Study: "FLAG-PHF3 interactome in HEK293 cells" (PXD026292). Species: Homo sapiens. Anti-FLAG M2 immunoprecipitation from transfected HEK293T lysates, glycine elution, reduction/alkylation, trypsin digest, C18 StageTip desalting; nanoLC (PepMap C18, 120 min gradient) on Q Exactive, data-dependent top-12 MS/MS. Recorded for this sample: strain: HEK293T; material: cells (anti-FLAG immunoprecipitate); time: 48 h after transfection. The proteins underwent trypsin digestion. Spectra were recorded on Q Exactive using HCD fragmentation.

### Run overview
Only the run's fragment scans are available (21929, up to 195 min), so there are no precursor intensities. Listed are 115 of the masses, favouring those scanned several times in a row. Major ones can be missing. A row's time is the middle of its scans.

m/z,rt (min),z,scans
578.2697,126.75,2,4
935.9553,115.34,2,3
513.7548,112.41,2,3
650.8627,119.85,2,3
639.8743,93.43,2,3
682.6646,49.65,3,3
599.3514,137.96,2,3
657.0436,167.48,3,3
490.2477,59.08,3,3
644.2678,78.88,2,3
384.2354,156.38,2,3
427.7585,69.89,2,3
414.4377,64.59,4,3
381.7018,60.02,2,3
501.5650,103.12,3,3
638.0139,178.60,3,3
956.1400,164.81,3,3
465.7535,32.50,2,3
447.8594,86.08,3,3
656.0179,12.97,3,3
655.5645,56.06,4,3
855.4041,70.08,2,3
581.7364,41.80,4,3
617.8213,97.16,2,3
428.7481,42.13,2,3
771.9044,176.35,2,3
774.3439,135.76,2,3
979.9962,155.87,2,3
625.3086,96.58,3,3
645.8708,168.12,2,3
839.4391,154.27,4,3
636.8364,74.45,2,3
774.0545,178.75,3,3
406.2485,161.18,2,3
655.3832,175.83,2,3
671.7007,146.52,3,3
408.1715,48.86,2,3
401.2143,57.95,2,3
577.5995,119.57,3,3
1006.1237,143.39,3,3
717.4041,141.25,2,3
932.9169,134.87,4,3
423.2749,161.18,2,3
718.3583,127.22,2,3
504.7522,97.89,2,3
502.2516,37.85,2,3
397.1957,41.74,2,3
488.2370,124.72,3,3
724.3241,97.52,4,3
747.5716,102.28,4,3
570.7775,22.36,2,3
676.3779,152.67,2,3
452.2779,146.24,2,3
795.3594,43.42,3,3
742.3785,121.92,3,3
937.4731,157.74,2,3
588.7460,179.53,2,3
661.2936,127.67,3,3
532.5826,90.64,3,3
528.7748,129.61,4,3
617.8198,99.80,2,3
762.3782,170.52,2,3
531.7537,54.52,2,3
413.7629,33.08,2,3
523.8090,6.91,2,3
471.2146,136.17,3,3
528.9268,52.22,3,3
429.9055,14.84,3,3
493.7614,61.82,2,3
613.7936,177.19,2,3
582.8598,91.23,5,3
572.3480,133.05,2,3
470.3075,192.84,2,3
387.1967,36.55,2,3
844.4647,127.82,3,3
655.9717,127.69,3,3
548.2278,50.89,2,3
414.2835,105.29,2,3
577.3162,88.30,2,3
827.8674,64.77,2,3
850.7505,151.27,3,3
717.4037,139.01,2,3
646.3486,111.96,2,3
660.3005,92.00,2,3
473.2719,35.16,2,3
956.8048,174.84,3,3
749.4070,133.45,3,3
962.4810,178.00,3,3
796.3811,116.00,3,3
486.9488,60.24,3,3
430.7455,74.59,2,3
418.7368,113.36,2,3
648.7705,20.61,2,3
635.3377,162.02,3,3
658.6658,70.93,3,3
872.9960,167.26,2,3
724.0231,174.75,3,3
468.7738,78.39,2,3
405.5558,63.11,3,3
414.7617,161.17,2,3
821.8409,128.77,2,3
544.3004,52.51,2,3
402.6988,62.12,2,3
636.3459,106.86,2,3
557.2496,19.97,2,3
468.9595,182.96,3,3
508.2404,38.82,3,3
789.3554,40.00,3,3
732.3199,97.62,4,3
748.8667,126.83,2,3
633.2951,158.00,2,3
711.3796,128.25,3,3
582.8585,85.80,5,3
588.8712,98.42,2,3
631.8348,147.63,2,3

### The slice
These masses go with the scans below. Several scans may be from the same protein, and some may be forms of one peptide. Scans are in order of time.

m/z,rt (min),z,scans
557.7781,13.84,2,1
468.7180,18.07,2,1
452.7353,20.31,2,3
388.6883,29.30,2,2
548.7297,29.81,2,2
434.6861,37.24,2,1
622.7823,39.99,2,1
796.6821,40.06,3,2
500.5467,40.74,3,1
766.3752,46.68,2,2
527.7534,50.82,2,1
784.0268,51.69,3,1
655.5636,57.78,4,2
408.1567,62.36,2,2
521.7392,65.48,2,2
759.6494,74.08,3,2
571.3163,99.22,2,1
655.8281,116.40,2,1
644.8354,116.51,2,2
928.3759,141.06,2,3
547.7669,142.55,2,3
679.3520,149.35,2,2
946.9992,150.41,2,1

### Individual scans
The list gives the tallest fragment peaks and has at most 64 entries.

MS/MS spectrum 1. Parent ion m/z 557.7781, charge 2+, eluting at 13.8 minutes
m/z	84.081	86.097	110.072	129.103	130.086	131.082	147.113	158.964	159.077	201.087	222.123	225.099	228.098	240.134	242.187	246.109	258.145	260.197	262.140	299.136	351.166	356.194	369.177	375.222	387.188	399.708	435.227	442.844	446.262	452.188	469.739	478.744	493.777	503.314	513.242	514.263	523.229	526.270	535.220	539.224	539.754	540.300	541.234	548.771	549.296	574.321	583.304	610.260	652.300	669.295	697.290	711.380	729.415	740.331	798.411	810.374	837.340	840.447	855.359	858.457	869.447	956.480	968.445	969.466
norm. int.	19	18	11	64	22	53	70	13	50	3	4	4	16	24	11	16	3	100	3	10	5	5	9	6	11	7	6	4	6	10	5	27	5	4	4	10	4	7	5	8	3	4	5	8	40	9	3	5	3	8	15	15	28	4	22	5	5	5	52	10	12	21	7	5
Hits:
  SASASHQADIK [near certain]
Source protein: Delta(14)-sterol reductase LBR (LBR, Q14739)
Fragment assignments: 84.08 [K-NH3 immonium], 86.10 [L/I immonium], 110.07 [H immonium], 129.10 [y1-H2O], 130.09 [y1-NH3], 131.08 [a2], 147.11 [y1], 159.08 [b2], 225.10 [internal SH], 228.10 [b3-H2O], 242.19 [y2-H2O], 246.11 [b3], 260.20 [y2], 299.14 [b4-H2O], 356.19 [y6++], 375.22 [y3], 399.71 [y7++], 435.23 [y8++], 446.26 [y4], 452.19 [internal HQAD], 469.74 [y9-H2O++], 478.74 [y9++], 513.24 [a6], 514.26 [y10++], 523.23 [b6-H2O], 541.23 [b6], 548.77 [p-H2O++], 574.32 [y5], 669.30 [b7], 711.38 [y6], 740.33 [b8], 798.41 [y7], 855.36 [b9], 869.45 [y8], 956.48 [y9], 968.45 [b10]

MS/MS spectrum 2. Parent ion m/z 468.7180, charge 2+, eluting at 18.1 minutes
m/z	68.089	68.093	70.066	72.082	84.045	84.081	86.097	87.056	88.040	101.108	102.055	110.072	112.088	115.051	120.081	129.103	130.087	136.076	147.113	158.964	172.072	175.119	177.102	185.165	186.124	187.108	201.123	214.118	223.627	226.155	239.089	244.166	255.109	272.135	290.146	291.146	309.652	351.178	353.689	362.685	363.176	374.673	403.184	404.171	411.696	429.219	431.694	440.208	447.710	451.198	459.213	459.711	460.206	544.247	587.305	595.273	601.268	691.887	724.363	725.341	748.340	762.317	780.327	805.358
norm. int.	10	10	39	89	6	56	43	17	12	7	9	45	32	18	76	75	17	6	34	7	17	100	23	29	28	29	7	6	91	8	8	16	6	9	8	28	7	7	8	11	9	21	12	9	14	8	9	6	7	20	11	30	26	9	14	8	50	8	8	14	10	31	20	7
Hits:
  GGGFGDRDR [very likely]
Source protein: Probable ATP-dependent RNA helicase DDX17 (DDX17, Q92841)
Fragment assignments: 87.06 [a2], 88.04 [D immonium], 112.09 [R-NH3 immonium], 115.05 [b2], 120.08 [F immonium], 172.07 [b3], 175.12 [y1], 272.14 [y2-H2O], 290.15 [y2], 309.65 [y5++], 374.67 [y6-NH3++], 403.18 [y7-NH3++], 411.70 [y7++], 429.22 [y3-NH3], 431.69 [y8-NH3++], 440.21 [y8++], 459.71 [p-H2O++], 460.21 [p-NH3++], 544.25 [y4-NH3], 601.27 [y5-NH3], 748.34 [y6-NH3], 762.32 [b8], 805.36 [y7-NH3]

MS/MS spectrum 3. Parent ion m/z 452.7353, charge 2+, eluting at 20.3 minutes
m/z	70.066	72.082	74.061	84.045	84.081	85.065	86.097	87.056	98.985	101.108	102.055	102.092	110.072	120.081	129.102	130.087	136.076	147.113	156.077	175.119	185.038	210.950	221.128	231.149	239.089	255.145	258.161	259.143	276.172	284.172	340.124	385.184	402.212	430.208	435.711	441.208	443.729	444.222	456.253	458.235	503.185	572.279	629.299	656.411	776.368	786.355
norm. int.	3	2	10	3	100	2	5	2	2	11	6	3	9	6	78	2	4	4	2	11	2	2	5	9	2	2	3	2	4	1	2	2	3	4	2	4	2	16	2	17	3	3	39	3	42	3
Hits:
  KFGNPGER [near certain]
Source protein: Probable ATP-dependent RNA helicase DDX17 (DDX17, Q92841)
Fragment assignments: 70.07 [P immonium], 84.05 [E-H2O immonium], 84.08 [K-NH3 immonium], 87.06 [N immonium], 101.11 [a1], 102.06 [E immonium], 120.08 [F immonium], 175.12 [y1], 258.16 [b2-H2O], 259.14 [b2-NH3], 276.17 [b2], 430.21 [b4-NH3], 441.21 [y4-NH3], 443.73 [p-H2O++], 444.22 [p-NH3++], 458.24 [y4], 572.28 [y5], 629.30 [y6], 776.37 [y7]

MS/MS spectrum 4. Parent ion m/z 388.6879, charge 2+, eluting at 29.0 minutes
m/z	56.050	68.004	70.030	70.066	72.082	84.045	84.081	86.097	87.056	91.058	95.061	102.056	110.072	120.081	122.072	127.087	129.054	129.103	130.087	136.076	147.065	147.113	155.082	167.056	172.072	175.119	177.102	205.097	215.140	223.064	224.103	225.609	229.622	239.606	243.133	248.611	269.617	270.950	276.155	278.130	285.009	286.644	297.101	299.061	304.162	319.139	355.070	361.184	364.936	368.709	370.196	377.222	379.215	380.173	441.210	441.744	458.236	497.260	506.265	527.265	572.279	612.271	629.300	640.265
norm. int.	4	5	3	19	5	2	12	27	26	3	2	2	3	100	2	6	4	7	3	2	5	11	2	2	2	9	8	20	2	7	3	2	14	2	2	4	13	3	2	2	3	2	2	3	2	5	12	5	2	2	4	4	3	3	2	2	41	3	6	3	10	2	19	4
Compared with scan 3, this peptide measures about 128.09 Da lighter. Recurring here: that scan's y1, y4, y5 and y6.
Hits:
  FGNPGER [near certain]
Source protein: Probable ATP-dependent RNA helicase DDX17 (DDX17, Q92841)
Fragment assignments: 70.07 [P immonium], 84.05 [E-H2O immonium], 87.06 [N immonium], 102.06 [E immonium], 120.08 [F immonium], 127.09 [internal PG-CO], 155.08 [internal PG], 172.07 [internal GN], 175.12 [y1], 177.10 [a2], 205.10 [b2], 229.62 [y4++], 278.13 [y5-NH3++], 286.64 [y5++], 304.16 [y2], 319.14 [b3], 361.18 [y3], 380.17 [p-NH3++], 441.21 [y4-NH3], 458.24 [y4], 572.28 [y5], 612.27 [y6-NH3], 629.30 [y6]

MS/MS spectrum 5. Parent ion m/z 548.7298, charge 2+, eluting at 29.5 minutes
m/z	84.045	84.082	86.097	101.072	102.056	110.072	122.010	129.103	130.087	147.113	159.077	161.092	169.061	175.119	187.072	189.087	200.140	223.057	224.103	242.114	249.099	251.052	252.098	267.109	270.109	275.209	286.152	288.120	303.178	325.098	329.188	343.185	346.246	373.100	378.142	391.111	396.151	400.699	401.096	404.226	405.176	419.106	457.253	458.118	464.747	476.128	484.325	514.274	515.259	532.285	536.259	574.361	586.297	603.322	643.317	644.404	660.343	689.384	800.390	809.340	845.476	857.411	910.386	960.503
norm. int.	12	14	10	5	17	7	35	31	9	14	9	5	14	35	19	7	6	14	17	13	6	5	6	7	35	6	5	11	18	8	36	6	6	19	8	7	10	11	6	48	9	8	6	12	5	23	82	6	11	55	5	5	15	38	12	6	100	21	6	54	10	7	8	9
Hits:
  EGTC[Methylthio]GAQTQR [near certain]
Source protein: Midkine (MDK, P21741)
Fragment assignments: 84.05 [E-H2O immonium], 101.07 [Q immonium], 102.06 [a1], 159.08 [a2], 169.06 [b2-H2O], 175.12 [y1], 187.07 [b2], 223.06 [internal TC[Methylthio]-CO], 251.05 [internal TC[Methylthio]], 270.11 [b3-H2O], 286.15 [y2-NH3], 288.12 [b3], 303.18 [y2], 404.23 [y3], 405.18 [y7++], 419.11 [b4-H2O], 476.13 [b5-H2O], 514.27 [y4-H2O], 515.26 [y4-NH3], 532.29 [y4], 586.30 [y5-NH3], 603.32 [y5], 643.32 [y6-NH3], 660.34 [y6], 809.34 [y7], 910.39 [y8]

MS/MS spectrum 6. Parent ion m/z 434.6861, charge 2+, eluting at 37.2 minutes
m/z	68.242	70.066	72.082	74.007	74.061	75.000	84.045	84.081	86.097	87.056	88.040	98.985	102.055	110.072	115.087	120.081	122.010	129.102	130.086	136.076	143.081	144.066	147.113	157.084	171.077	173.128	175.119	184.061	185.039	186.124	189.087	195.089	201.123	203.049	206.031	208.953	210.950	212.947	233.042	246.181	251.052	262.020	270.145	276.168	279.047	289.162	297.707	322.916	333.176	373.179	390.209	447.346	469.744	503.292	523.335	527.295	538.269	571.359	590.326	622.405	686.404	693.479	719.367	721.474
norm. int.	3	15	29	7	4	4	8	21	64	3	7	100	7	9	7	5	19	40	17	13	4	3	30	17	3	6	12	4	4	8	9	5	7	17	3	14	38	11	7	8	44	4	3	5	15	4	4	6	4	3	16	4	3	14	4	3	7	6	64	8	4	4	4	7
Hits:
  C[Methylthio]ESLNTR [near certain]
Source protein: Kinesin-like protein KIF11 (KIF11, P52732)
Fragment assignments: 74.06 [T immonium], 84.05 [E-H2O immonium], 86.10 [L/I immonium], 87.06 [N immonium], 102.06 [E immonium], 122.01 [a1], 175.12 [y1], 251.05 [a2], 276.17 [y2], 279.05 [b2], 373.18 [y3-NH3], 390.21 [y3], 503.29 [y4], 590.33 [y5], 719.37 [y6]

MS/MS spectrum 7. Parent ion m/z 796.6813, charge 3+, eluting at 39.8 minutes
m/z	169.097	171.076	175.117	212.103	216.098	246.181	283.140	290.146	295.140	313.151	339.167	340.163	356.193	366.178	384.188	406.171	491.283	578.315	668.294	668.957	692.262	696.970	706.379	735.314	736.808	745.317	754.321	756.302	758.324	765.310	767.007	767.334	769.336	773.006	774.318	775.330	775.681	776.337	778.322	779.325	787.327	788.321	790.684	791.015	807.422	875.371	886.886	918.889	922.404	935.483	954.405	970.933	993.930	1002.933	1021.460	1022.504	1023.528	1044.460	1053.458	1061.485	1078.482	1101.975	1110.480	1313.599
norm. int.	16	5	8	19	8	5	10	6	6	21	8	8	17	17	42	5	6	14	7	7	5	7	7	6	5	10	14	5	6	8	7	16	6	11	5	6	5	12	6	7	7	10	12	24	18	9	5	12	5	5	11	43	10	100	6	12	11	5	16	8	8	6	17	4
Hits:
  APNTPASGANGDGSM[Oxidation]SQTQSGSTVK with a sodium ion in place of a proton (+21.982 Da); the site is not settled [very likely]
Source protein: Protease 1 (P15636, Achromobacter lyticus), a common contaminant
Fragment assignments: 169.10 [b2], 212.10 [internal PN], 216.10 [internal NT], 246.18 [y2], 283.14 [b3], 295.14 [internal PNT-H2O], 313.15 [internal PNT], 356.19 [a4], 366.18 [b4-H2O], 384.19 [b4], 491.28 [y5], 578.32 [y6], 706.38 [y7], 745.32 [y15-H2O++], 754.32 [y15++], 773.01 [y24+++], 790.68 [p-H2O+++], 791.02 [p-NH3+++], 807.42 [y8], 875.37 [y18++], 886.89 [y19-CH4SO++], 918.89 [y19++], 922.40 [y20-CH4SO++], 935.48 [y9], 954.41 [y20++], 970.93 [y21-CH4SO++], 993.93 [y21-H2O++], 1002.93 [y21++], 1021.46 [y22-CH4SO++], 1022.50 [y10], 1044.46 [y22-H2O++], 1053.46 [y22++], 1078.48 [y23-CH4SO++], 1110.48 [y23++], 1313.60 [y13]

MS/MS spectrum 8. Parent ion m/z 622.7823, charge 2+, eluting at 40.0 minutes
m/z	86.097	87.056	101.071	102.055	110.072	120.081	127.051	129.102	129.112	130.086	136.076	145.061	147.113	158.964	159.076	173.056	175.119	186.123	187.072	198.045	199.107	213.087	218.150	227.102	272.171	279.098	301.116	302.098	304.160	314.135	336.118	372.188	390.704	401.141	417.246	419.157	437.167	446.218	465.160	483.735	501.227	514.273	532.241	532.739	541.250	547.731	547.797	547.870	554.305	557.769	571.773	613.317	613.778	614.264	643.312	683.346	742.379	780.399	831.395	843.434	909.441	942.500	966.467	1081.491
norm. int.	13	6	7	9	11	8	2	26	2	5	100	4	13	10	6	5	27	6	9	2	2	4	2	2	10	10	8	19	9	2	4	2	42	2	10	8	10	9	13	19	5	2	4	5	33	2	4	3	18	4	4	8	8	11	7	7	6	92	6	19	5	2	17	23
Hits:
  YN[Deamidated]GEPEHIER [near certain]
Source protein: Delta(14)-sterol reductase LBR (LBR, Q14739)
Fragment assignments: 86.10 [L/I immonium], 102.06 [E immonium], 110.07 [H immonium], 129.11 [R immonium], 136.08 [Y immonium], 145.06 [internal N[Deamidated]G-CO], 159.08 [internal GE-CO], 173.06 [internal N[Deamidated]G], 175.12 [y1], 187.07 [internal GE], 199.11 [internal EP-CO], 227.10 [internal EP], 279.10 [b2], 302.10 [internal N[Deamidated]GE], 304.16 [y2], 336.12 [b3], 390.70 [y6++], 417.25 [y3], 437.17 [a4], 446.22 [y7-H2O++], 465.16 [b4], 483.74 [y8++], 532.24 [y9-H2O++], 532.74 [y9-NH3++], 541.25 [y9++], 554.31 [y4], 613.78 [p-H2O++], 614.26 [p-NH3++], 683.35 [y5], 780.40 [y6], 909.44 [y7], 966.47 [y8], 1081.49 [y9]

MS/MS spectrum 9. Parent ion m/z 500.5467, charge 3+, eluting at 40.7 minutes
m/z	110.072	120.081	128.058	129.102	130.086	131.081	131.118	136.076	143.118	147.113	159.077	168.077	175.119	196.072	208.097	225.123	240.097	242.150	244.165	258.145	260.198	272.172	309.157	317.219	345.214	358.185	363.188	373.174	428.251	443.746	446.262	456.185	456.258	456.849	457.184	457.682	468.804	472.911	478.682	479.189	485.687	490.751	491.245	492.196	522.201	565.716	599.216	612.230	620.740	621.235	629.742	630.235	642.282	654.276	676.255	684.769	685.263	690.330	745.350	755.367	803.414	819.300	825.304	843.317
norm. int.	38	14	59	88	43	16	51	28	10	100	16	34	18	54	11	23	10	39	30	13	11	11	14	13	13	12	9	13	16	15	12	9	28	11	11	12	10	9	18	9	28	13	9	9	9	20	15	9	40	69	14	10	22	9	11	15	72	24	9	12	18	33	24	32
Hits:
  LQQSSHGYSC[Methylthio]SEK [near certain]
Source protein: Integral membrane protein GPR180 (GPR180, Q86V85)
Fragment assignments: 110.07 [H immonium], 129.10 [y1-H2O], 130.09 [y1-NH3], 136.08 [Y immonium], 147.11 [y1], 225.12 [b2-NH3], 242.15 [b2], 258.15 [y2-H2O], 363.19 [y3], 478.68 [y8++], 522.20 [y9++], 565.72 [y10++], 599.22 [y5], 620.74 [y11-H2O++], 621.24 [y11-NH3++], 629.74 [y11++], 684.77 [y12-H2O++], 685.26 [y12-NH3++], 819.30 [y7]

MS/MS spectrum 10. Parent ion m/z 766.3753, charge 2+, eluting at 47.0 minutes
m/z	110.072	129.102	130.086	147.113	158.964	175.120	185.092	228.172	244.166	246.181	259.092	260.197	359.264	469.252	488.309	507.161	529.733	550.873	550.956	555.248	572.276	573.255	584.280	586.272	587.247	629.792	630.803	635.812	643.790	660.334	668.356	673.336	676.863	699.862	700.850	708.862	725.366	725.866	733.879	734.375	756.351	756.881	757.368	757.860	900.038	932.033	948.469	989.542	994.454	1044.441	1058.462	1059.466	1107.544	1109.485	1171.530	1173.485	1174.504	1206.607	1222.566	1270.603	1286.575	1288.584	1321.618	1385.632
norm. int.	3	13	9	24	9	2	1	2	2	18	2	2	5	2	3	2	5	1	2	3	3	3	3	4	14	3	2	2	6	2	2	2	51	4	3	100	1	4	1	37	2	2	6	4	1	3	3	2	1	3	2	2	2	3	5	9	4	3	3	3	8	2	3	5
Hits:
  DPSQRPSM[Oxidation]EEIVK [near certain]
Source protein: Mitogen-activated protein kinase kinase kinase 7 (MAP3K7, O43318)
Fragment assignments: 129.10 [y1-H2O], 130.09 [y1-NH3], 147.11 [y1], 185.09 [a2], 228.17 [y2-H2O], 246.18 [y2], 259.09 [internal EE], 359.26 [y3], 469.25 [internal PSQR], 488.31 [y4], 584.28 [b5], 587.25 [b10++], 643.79 [b11++], 660.33 [y11++], 676.86 [y12-CH4SO++], 699.86 [y12-H2O++], 708.86 [y12++], 734.38 [p-CH4SO++], 757.37 [p-H2O++], 757.86 [p-NH3++], 948.47 [y8], 1044.44 [b9], 1109.49 [b10-CH4SO], 1173.49 [b10], 1222.57 [b11-CH4SO], 1286.58 [b11], 1385.63 [b12]

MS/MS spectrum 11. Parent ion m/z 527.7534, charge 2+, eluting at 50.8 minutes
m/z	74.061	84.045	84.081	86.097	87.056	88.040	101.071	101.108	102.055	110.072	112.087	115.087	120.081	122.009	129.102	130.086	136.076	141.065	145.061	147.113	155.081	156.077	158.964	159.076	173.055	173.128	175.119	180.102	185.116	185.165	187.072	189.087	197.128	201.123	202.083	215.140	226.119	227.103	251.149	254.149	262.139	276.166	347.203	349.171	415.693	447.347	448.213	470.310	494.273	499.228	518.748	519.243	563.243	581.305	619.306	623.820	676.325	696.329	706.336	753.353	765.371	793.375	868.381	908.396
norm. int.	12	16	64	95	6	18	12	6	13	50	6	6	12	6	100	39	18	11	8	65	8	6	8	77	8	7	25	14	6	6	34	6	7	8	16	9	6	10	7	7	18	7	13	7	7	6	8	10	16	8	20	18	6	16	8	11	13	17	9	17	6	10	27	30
Hits:
  RISIC[Methylthio]SSDK [near certain]
Source protein: Histone deacetylase 1 (HDAC1, Q13547)
Fragment assignments: 84.08 [K-NH3 immonium], 86.10 [L/I immonium], 88.04 [D immonium], 101.11 [K immonium], 112.09 [R-NH3 immonium], 129.10 [y1-H2O], 130.09 [y1-NH3], 147.11 [y1], 262.14 [y2], 349.17 [y3], 470.31 [b4], 518.75 [p-H2O++], 519.24 [p-NH3++], 619.31 [b5], 706.34 [b6], 765.37 [a7], 793.38 [b7], 908.40 [b8]

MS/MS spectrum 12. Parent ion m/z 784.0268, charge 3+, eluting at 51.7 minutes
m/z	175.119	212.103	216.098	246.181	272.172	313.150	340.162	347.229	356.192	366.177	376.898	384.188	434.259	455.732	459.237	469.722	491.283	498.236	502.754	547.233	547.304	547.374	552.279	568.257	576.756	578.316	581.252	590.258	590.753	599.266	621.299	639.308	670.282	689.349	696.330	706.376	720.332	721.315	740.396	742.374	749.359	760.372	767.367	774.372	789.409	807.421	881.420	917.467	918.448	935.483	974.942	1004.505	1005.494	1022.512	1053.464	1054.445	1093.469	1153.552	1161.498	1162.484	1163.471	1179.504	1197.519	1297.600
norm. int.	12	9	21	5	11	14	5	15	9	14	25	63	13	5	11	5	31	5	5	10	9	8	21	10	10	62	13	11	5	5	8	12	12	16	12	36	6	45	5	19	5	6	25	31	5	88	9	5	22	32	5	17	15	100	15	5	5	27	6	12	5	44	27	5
Compared with scan 7, this peptide measures about 37.96 Da lighter. The peaks in common include that scan's b4, y2, y5, y6, y7, y8, y9 and y10.
Hits:
  APNTPASGANGDGSMSQTQSGSTVK [near certain]
Source protein: Protease 1 (P15636, Achromobacter lyticus), a common contaminant
Fragment assignments: 212.10 [internal PN], 216.10 [internal NT], 246.18 [y2], 313.15 [internal PNT], 347.23 [y3], 356.19 [a4], 366.18 [b4-H2O], 384.19 [b4], 434.26 [y4], 459.24 [y9-H2O++], 491.28 [y5], 502.75 [y10-H2O++], 552.28 [b6], 578.32 [y6], 621.30 [b7-H2O], 639.31 [b7], 689.35 [y7-NH3], 696.33 [b8], 706.38 [y7], 749.36 [b9-H2O], 767.37 [b9], 789.41 [y8-H2O], 807.42 [y8], 881.42 [b10], 917.47 [y9-H2O], 918.45 [y9-NH3], 935.48 [y9], 974.94 [y21-H2O++], 1004.51 [y10-H2O], 1005.49 [y10-NH3], 1022.51 [y10], 1053.46 [b12], 1093.47 [b13-NH3], 1153.55 [y11], 1179.50 [b14-H2O], 1197.52 [b14], 1297.60 [y13]

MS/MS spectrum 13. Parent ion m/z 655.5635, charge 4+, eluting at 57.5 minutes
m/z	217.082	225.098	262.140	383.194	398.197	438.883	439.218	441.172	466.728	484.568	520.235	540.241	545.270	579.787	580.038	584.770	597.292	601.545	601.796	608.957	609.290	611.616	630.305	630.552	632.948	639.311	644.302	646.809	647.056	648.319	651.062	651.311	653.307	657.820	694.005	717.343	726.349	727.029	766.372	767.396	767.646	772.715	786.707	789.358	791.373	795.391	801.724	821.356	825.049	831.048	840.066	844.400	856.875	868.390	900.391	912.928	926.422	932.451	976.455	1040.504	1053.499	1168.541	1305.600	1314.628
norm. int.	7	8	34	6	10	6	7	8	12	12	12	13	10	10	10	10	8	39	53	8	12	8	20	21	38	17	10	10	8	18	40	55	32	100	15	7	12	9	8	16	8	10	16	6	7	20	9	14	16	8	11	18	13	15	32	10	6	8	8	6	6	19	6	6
Hits: unknown

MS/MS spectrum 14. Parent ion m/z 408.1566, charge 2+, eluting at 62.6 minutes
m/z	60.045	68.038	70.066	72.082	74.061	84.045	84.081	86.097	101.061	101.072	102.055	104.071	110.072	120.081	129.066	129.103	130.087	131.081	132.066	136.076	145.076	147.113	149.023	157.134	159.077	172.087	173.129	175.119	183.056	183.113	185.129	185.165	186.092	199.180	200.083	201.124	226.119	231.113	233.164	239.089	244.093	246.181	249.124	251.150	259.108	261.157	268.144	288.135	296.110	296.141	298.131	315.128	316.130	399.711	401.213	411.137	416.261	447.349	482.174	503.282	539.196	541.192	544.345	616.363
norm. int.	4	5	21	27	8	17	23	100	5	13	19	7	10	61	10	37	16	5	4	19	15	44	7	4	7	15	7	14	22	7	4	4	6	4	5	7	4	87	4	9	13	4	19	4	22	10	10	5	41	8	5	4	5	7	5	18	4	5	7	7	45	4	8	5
Hits:
  EFGADC[Methylthio]K [near certain]
Source protein: Midkine (MDK, P21741)
Fragment assignments: 84.05 [E-H2O immonium], 84.08 [K-NH3 immonium], 102.06 [a1], 120.08 [F immonium], 129.10 [y1-H2O], 130.09 [y1-NH3], 147.11 [y1], 244.09 [internal GAD], 249.12 [a2], 259.11 [b2-H2O], 296.11 [y2], 316.13 [b3-H2O], 411.14 [y3], 482.17 [y4], 539.20 [y5]

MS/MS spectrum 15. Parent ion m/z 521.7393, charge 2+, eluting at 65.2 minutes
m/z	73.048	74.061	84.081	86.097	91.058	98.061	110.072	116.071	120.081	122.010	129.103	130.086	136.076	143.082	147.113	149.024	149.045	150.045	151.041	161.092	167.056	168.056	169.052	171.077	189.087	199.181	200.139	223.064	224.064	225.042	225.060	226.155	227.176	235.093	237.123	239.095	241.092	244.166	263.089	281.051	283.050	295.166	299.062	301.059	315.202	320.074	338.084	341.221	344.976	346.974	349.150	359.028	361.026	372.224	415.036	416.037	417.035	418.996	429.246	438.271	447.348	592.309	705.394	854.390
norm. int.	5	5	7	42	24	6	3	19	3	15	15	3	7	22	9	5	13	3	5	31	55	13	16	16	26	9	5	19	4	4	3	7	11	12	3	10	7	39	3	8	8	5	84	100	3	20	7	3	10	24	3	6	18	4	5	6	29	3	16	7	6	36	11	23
Hits:
  STC[Methylthio]IYGGAPK [near certain]
Source protein: Probable ATP-dependent RNA helicase DDX17 (DDX17, Q92841) (or a close relative)
Fragment assignments: 74.06 [T immonium], 84.08 [K-NH3 immonium], 86.10 [L/I immonium], 129.10 [y1-H2O], 130.09 [y1-NH3], 136.08 [Y immonium], 147.11 [y1], 161.09 [a2], 171.08 [b2-H2O], 189.09 [b2], 226.16 [y2-H2O], 244.17 [y2], 315.20 [y3], 320.07 [b3-H2O], 338.08 [b3], 349.15 [internal YGGA], 372.22 [y4], 429.25 [y5], 592.31 [y6], 705.39 [y7], 854.39 [y8]

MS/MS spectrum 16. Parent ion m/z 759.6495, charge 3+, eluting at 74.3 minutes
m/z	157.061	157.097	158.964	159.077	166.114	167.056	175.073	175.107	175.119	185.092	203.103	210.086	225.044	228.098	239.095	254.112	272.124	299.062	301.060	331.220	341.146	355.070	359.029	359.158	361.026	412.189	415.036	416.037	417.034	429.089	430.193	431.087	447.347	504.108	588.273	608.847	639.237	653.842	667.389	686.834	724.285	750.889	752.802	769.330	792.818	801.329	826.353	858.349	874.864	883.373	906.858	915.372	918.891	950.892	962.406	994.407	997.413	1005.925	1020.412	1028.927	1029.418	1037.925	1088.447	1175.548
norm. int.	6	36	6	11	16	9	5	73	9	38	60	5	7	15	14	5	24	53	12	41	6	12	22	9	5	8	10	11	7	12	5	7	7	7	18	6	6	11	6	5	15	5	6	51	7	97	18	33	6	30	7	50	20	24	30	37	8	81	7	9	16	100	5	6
Hits:
  TTSSANNPNLM[Oxidation]YQDEC[Methylthio]DRR [near certain]
Source protein: Probable ATP-dependent RNA helicase DDX17 (DDX17, Q92841)
Fragment assignments: 157.06 [internal SS-H2O], 159.08 [internal SA], 166.11 [y2++], 175.07 [internal SS], 175.11 [a2], 175.12 [y1], 185.09 [b2-H2O], 203.10 [b2], 272.12 [b3-H2O], 331.22 [y2], 359.16 [b4-H2O], 430.19 [b5-H2O], 639.24 [y9++], 724.29 [y5], 752.80 [y11++], 769.33 [y12-CH4SO++], 792.82 [y12-NH3++], 801.33 [y12++], 826.35 [y13-CH4SO++], 858.35 [y13++], 883.37 [y14-CH4SO++], 906.86 [y14-NH3++], 915.37 [y14++], 918.89 [y15-CH4SO++], 950.89 [y15++], 962.41 [y16-CH4SO++], 994.41 [y16++], 1005.93 [y17-CH4SO++], 1028.93 [y17-H2O++], 1029.42 [y17-NH3++], 1037.93 [y17++], 1088.45 [y18++]

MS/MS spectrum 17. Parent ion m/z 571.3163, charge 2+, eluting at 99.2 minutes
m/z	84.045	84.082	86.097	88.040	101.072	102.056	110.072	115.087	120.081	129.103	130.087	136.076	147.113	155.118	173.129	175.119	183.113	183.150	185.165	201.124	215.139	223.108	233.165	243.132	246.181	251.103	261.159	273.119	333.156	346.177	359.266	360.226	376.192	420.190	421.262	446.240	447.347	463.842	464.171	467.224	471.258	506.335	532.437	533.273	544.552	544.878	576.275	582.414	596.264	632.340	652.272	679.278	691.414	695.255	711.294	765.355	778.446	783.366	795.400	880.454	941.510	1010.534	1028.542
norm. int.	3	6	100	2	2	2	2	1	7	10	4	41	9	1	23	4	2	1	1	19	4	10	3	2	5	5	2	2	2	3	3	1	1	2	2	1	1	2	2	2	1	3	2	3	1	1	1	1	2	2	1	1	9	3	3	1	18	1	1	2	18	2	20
Hits:
  ISYSGQFLVK [near certain]
Source protein: Insulin-like growth factor 2 mRNA-binding protein 1 (IGF2BP1, Q9NZI8)
Fragment assignments: 84.05 [Q-NH3 immonium], 84.08 [K-NH3 immonium], 86.10 [L/I immonium], 101.07 [Q immonium], 120.08 [F immonium], 129.10 [y1-H2O], 130.09 [y1-NH3], 136.08 [Y immonium], 147.11 [y1], 173.13 [a2], 183.11 [b2-H2O], 201.12 [b2], 223.11 [internal SY-CO], 233.17 [internal FL-CO], 246.18 [y2], 251.10 [internal SY], 261.16 [internal FL], 273.12 [internal SGQ], 333.16 [internal GQF], 346.18 [b3-H2O], 359.27 [y3], 360.23 [internal FLV], 420.19 [internal SGQF], 446.24 [internal GQFL], 471.26 [y8++], 506.34 [y4], 691.41 [y6], 765.36 [b7-H2O], 778.45 [y7], 783.37 [b7], 941.51 [y8], 1010.53 [y9-H2O], 1028.54 [y9]

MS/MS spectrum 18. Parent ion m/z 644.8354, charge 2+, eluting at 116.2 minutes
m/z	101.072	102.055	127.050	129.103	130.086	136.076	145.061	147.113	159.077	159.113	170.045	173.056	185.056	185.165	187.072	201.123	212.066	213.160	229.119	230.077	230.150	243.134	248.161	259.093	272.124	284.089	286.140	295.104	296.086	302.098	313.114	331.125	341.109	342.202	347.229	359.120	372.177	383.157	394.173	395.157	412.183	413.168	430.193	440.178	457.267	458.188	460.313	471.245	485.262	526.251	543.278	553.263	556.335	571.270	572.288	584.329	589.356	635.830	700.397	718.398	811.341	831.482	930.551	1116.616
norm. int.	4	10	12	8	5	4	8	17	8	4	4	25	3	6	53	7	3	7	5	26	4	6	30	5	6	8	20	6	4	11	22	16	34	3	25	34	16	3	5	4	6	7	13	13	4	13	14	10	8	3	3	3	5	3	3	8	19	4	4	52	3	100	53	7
Hits:
  GDGEVLEEIVTK [near certain]
Source protein: ADP-ribosylation factor-like protein 6-interacting protein 4 (ARL6IP4, Q66PJ3)
Fragment assignments: 102.06 [E immonium], 129.10 [y1-H2O], 130.09 [y1-NH3], 145.06 [a2], 147.11 [y1], 159.08 [internal GE-CO], 173.06 [b2], 185.17 [internal VL-CO], 187.07 [internal GE], 201.12 [internal VT], 212.07 [b3-H2O], 213.16 [internal VL], 229.12 [internal EV], 230.08 [b3], 230.15 [y2-H2O], 243.13 [internal LE], 248.16 [y2], 259.09 [internal EE], 284.09 [internal DGE-H2O], 286.14 [internal GEV], 302.10 [internal DGE], 331.13 [a4], 341.11 [b4-H2O], 342.20 [internal EVL], 347.23 [y3], 359.12 [b4], 372.18 [internal LEE], 430.19 [a5], 440.18 [b5-H2O], 457.27 [y8-NH3++], 458.19 [b5], 460.31 [y4], 471.25 [internal EVLE], 485.26 [internal LEEI], 543.28 [a6], 553.26 [b6-H2O], 571.27 [b6], 589.36 [y5], 635.83 [p-H2O++], 718.40 [y6], 811.34 [b8-H2O], 831.48 [y7], 930.55 [y8], 1116.62 [y10]

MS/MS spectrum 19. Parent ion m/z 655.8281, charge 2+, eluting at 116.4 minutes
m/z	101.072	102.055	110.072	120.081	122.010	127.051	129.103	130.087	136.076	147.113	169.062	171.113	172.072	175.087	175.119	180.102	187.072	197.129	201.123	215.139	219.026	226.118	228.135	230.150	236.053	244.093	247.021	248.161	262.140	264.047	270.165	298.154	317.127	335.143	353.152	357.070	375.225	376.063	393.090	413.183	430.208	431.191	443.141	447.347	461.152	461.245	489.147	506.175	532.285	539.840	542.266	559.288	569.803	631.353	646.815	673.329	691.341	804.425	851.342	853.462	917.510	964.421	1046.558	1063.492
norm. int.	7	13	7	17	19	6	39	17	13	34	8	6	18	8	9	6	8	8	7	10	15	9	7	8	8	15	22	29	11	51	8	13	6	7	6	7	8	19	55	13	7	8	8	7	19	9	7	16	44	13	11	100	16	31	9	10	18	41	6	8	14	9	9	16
Relative to scan 18, the neutral mass is about 21.99 Da heavier. Shared peaks include scan 18's y1 and y2. Shifted by that mass: that scan's y7 to 853.46.
Hits:
  GDGEVLEEIVTK and a sodium ion in place of a proton (+21.982 Da), position not fixed by the fragments [very likely]
Source protein: ADP-ribosylation factor-like protein 6-interacting protein 4 (ARL6IP4, Q66PJ3)
Fragment assignments: 102.06 [E immonium], 129.10 [y1-H2O], 130.09 [y1-NH3], 147.11 [y1], 230.15 [y2-H2O], 248.16 [y2], 532.29 [y9-H2O++], 569.80 [y10++], 851.34 [b8], 853.46 [y7], 964.42 [b9], 1063.49 [b10]

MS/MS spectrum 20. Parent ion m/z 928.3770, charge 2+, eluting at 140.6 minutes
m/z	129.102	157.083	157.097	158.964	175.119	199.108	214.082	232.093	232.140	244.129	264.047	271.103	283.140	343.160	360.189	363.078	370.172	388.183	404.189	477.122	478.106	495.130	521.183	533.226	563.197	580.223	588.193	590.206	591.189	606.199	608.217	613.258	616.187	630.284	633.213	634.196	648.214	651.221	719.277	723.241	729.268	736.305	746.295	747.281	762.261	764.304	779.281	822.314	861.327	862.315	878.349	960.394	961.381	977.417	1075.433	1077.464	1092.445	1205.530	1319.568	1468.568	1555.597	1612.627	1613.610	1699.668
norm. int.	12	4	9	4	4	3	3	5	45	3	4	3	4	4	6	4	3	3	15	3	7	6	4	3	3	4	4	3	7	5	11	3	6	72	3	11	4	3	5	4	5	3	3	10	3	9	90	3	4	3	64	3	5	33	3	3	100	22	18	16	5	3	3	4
Hits:
  GVSGSC[Methylthio]NIDVVC[Methylthio]PEGDGR [near certain]
Source protein: Protease 1 (P15636, Achromobacter lyticus), a common contaminant
Fragment assignments: 129.10 [a2], 157.10 [b2], 175.12 [y1], 214.08 [internal SGS-H2O], 232.09 [internal SGS], 232.14 [y2], 244.13 [b3], 264.05 [internal C[Methylthio]N], 283.14 [b4-H2O], 343.16 [internal NID], 360.19 [a5], 370.17 [b5-H2O], 388.18 [b5], 404.19 [y4], 533.23 [y5], 613.26 [y6-NH3], 630.28 [y6], 633.21 [b7-H2O], 634.20 [b7-NH3], 651.22 [b7], 746.30 [b8-H2O], 747.28 [b8-NH3], 762.26 [y7-NH3], 764.30 [b8], 779.28 [y7], 861.33 [b9-H2O], 878.35 [y8], 960.39 [b10-H2O], 961.38 [b10-NH3], 977.42 [y9], 1077.46 [b11], 1092.45 [y10], 1205.53 [y11], 1319.57 [y12], 1468.57 [y13], 1555.60 [y14], 1612.63 [y15], 1699.67 [y16]

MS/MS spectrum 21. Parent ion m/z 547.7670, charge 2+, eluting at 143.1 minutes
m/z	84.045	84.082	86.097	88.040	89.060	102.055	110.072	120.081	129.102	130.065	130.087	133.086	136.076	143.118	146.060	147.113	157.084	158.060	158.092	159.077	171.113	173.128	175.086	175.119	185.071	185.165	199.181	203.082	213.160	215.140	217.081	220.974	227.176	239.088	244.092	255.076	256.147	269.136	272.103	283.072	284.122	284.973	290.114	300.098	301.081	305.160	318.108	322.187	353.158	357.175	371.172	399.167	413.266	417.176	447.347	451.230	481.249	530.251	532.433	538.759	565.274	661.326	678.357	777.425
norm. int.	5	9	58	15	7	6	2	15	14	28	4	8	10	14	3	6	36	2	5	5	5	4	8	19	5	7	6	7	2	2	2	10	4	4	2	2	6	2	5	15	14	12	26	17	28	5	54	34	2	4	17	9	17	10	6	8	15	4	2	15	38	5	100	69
Hits:
  DW[Oxidation]VLNEFR [likely]
Source protein: Probable ATP-dependent RNA helicase DDX17 (DDX17, Q92841), if the peptide is right
Fragment assignments: 84.05 [E-H2O immonium], 86.10 [L/I immonium], 88.04 [a1], 102.06 [E immonium], 120.08 [F immonium], 158.09 [y1-NH3], 175.12 [y1], 185.17 [internal VL-CO], 213.16 [internal VL], 244.09 [internal NE], 290.11 [a2], 300.10 [b2-H2O], 305.16 [y2-NH3], 318.11 [b2], 322.19 [y2], 357.18 [internal LNE], 399.17 [b3-H2O], 417.18 [b3], 451.23 [y3], 481.25 [y7-H2O++], 538.76 [p-H2O++], 565.27 [y4], 661.33 [y5-NH3], 678.36 [y5], 777.43 [y6]

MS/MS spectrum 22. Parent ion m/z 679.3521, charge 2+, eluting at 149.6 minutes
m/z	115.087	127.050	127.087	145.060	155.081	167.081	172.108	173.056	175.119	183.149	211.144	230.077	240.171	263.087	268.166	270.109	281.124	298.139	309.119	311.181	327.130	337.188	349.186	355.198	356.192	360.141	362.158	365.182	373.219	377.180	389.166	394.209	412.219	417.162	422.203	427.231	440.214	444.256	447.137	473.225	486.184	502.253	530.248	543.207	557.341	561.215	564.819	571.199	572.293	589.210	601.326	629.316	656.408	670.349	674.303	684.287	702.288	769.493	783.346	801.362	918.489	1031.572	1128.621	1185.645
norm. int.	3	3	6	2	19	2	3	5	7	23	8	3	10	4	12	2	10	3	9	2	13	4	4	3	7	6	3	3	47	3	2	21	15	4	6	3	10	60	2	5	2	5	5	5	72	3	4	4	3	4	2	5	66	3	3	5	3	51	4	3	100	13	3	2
Hits:
  GDGPIC[Methylthio]LVLAPTR [near certain]
Source protein: Probable ATP-dependent RNA helicase DDX17 (DDX17, Q92841) (or a close relative)
Fragment assignments: 127.09 [internal GP-CO], 145.06 [a2], 155.08 [internal GP], 173.06 [b2], 175.12 [y1], 183.15 [internal PI-CO], 211.14 [internal PI], 230.08 [b3], 263.09 [internal IC[Methylthio]], 268.17 [internal GPI], 270.11 [internal DGP], 309.12 [b4-H2O], 327.13 [b4], 356.19 [y3-NH3], 360.14 [internal PIC[Methylthio]], 362.16 [internal C[Methylthio]LV], 373.22 [y3], 412.22 [a5], 417.16 [internal GPIC[Methylthio]], 422.20 [b5-H2O], 427.23 [y4-NH3], 440.21 [b5], 444.26 [y4], 473.23 [internal PIC[Methylthio]L], 557.34 [y5], 561.22 [a6], 564.82 [y10++], 571.20 [b6-H2O], 572.29 [internal PIC[Methylthio]LV], 589.21 [b6], 656.41 [y6], 670.35 [p-H2O++], 674.30 [a7], 684.29 [b7-H2O], 702.29 [b7], 769.49 [y7], 783.35 [b8-H2O], 801.36 [b8], 918.49 [y8], 1031.57 [y9], 1128.62 [y10], 1185.65 [y11]

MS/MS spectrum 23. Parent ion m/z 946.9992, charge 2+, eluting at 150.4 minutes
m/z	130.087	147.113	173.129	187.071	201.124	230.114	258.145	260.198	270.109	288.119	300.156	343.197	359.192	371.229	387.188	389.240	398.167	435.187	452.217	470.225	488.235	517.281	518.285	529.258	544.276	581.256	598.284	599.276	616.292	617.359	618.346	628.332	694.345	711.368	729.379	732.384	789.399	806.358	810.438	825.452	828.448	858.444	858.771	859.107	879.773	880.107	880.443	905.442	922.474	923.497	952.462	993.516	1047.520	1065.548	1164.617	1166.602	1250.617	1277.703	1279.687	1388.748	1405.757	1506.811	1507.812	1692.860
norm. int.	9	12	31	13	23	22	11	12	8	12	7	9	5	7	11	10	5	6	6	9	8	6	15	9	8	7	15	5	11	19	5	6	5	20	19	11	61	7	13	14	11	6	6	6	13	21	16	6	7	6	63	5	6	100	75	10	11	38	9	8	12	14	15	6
Hits:
  SLGETQLVLYGDVEELK [near certain]
Source protein: Cytoskeleton-associated protein 4 (CKAP4, Q07065)
Fragment assignments: 130.09 [y1-NH3], 147.11 [y1], 173.13 [a2], 187.07 [internal GE], 201.12 [b2], 230.11 [internal TQ], 258.15 [b3], 260.20 [y2], 270.11 [internal GET-H2O], 288.12 [internal GET], 300.16 [internal LGE], 343.20 [internal TQL], 359.19 [a4], 371.23 [y3-H2O], 387.19 [b4], 389.24 [y3], 435.19 [internal YGDV], 470.23 [b5-H2O], 488.24 [b5], 518.29 [y4], 598.28 [b6-H2O], 616.29 [b6], 711.37 [b7-H2O], 729.38 [b7], 732.38 [y6], 789.40 [y7], 810.44 [b8-H2O], 828.45 [b8], 952.46 [y8], 1065.55 [y9], 1164.62 [y10], 1277.70 [y11], 1405.76 [y12], 1506.81 [y13], 1507.81 [y13 isotope], 1692.86 [y15]

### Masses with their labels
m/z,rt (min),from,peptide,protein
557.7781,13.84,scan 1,SASASHQADIK,LBR
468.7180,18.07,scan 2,GGGFGDRDR,DDX17
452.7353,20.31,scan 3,KFGNPGER,DDX17
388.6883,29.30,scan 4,FGNPGER,DDX17
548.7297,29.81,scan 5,EGTC[Methylthio]GAQTQR,MDK
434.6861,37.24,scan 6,C[Methylthio]ESLNTR,KIF11
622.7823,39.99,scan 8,YN[Deamidated]GEPEHIER,LBR
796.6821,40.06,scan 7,APNTPASGANGDGSM[Oxidation]SQTQSGSTVK with a sodium ion in place of a proton (+21.982 Da); the site is not settled,"Protease 1 (P15636) of Achromobacter lyticus, a contaminant"
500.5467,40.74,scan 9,LQQSSHGYSC[Methylthio]SEK,GPR180
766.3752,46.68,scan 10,DPSQRPSM[Oxidation]EEIVK,MAP3K7
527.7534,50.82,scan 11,RISIC[Methylthio]SSDK,HDAC1
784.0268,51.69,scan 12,APNTPASGANGDGSMSQTQSGSTVK,"Protease 1 (P15636) of Achromobacter lyticus, a contaminant"
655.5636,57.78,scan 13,unknown,-
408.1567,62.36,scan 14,EFGADC[Methylthio]K,MDK
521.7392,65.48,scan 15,STC[Methylthio]IYGGAPK,DDX17 (or a close relative)
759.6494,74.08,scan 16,TTSSANNPNLM[Oxidation]YQDEC[Methylthio]DRR,DDX17
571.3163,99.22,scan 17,ISYSGQFLVK,IGF2BP1
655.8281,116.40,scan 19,"GDGEVLEEIVTK plus a sodium ion in place of a proton (+21.982 Da), site not determined",ARL6IP4
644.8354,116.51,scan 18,GDGEVLEEIVTK,ARL6IP4
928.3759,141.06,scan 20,GVSGSC[Methylthio]NIDVVC[Methylthio]PEGDGR,"Protease 1 (P15636) of Achromobacter lyticus, a contaminant"
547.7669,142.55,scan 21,DW[Oxidation]VLNEFR (uncertain),"DDX17, if the peptide is right"
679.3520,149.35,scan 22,GDGPIC[Methylthio]LVLAPTR,DDX17 (or a close relative)
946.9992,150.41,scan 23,SLGETQLVLYGDVEELK,CKAP4

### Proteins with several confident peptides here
- Scans 1 and 8: 2 peptides of Delta(14)-sterol reductase LBR (LBR, Q14739). These scans cover residues 97-107 and 132-141 of its 615 residues.
- Scans 2, 3, 4, 15, 16 and 22: 6 peptides of Probable ATP-dependent RNA helicase DDX17 (DDX17, Q92841). These scans cover residues 82-90, 109-116, 242-254, 275-284 and 569-587 of its 729 residues. 2 of the peptides could also come from a close relative. Scan 21 may belong here too.
- Scans 5 and 14: 2 peptides of Midkine (MDK, P21741). These scans cover residues 58-67 and 79-85 of its 143 residues.
- Scans 7, 12 and 20: 2 peptides of Protease 1 (P15636, Achromobacter lyticus), a common contaminant. These scans cover residues 206-223 and 287-311 of its 653 residues.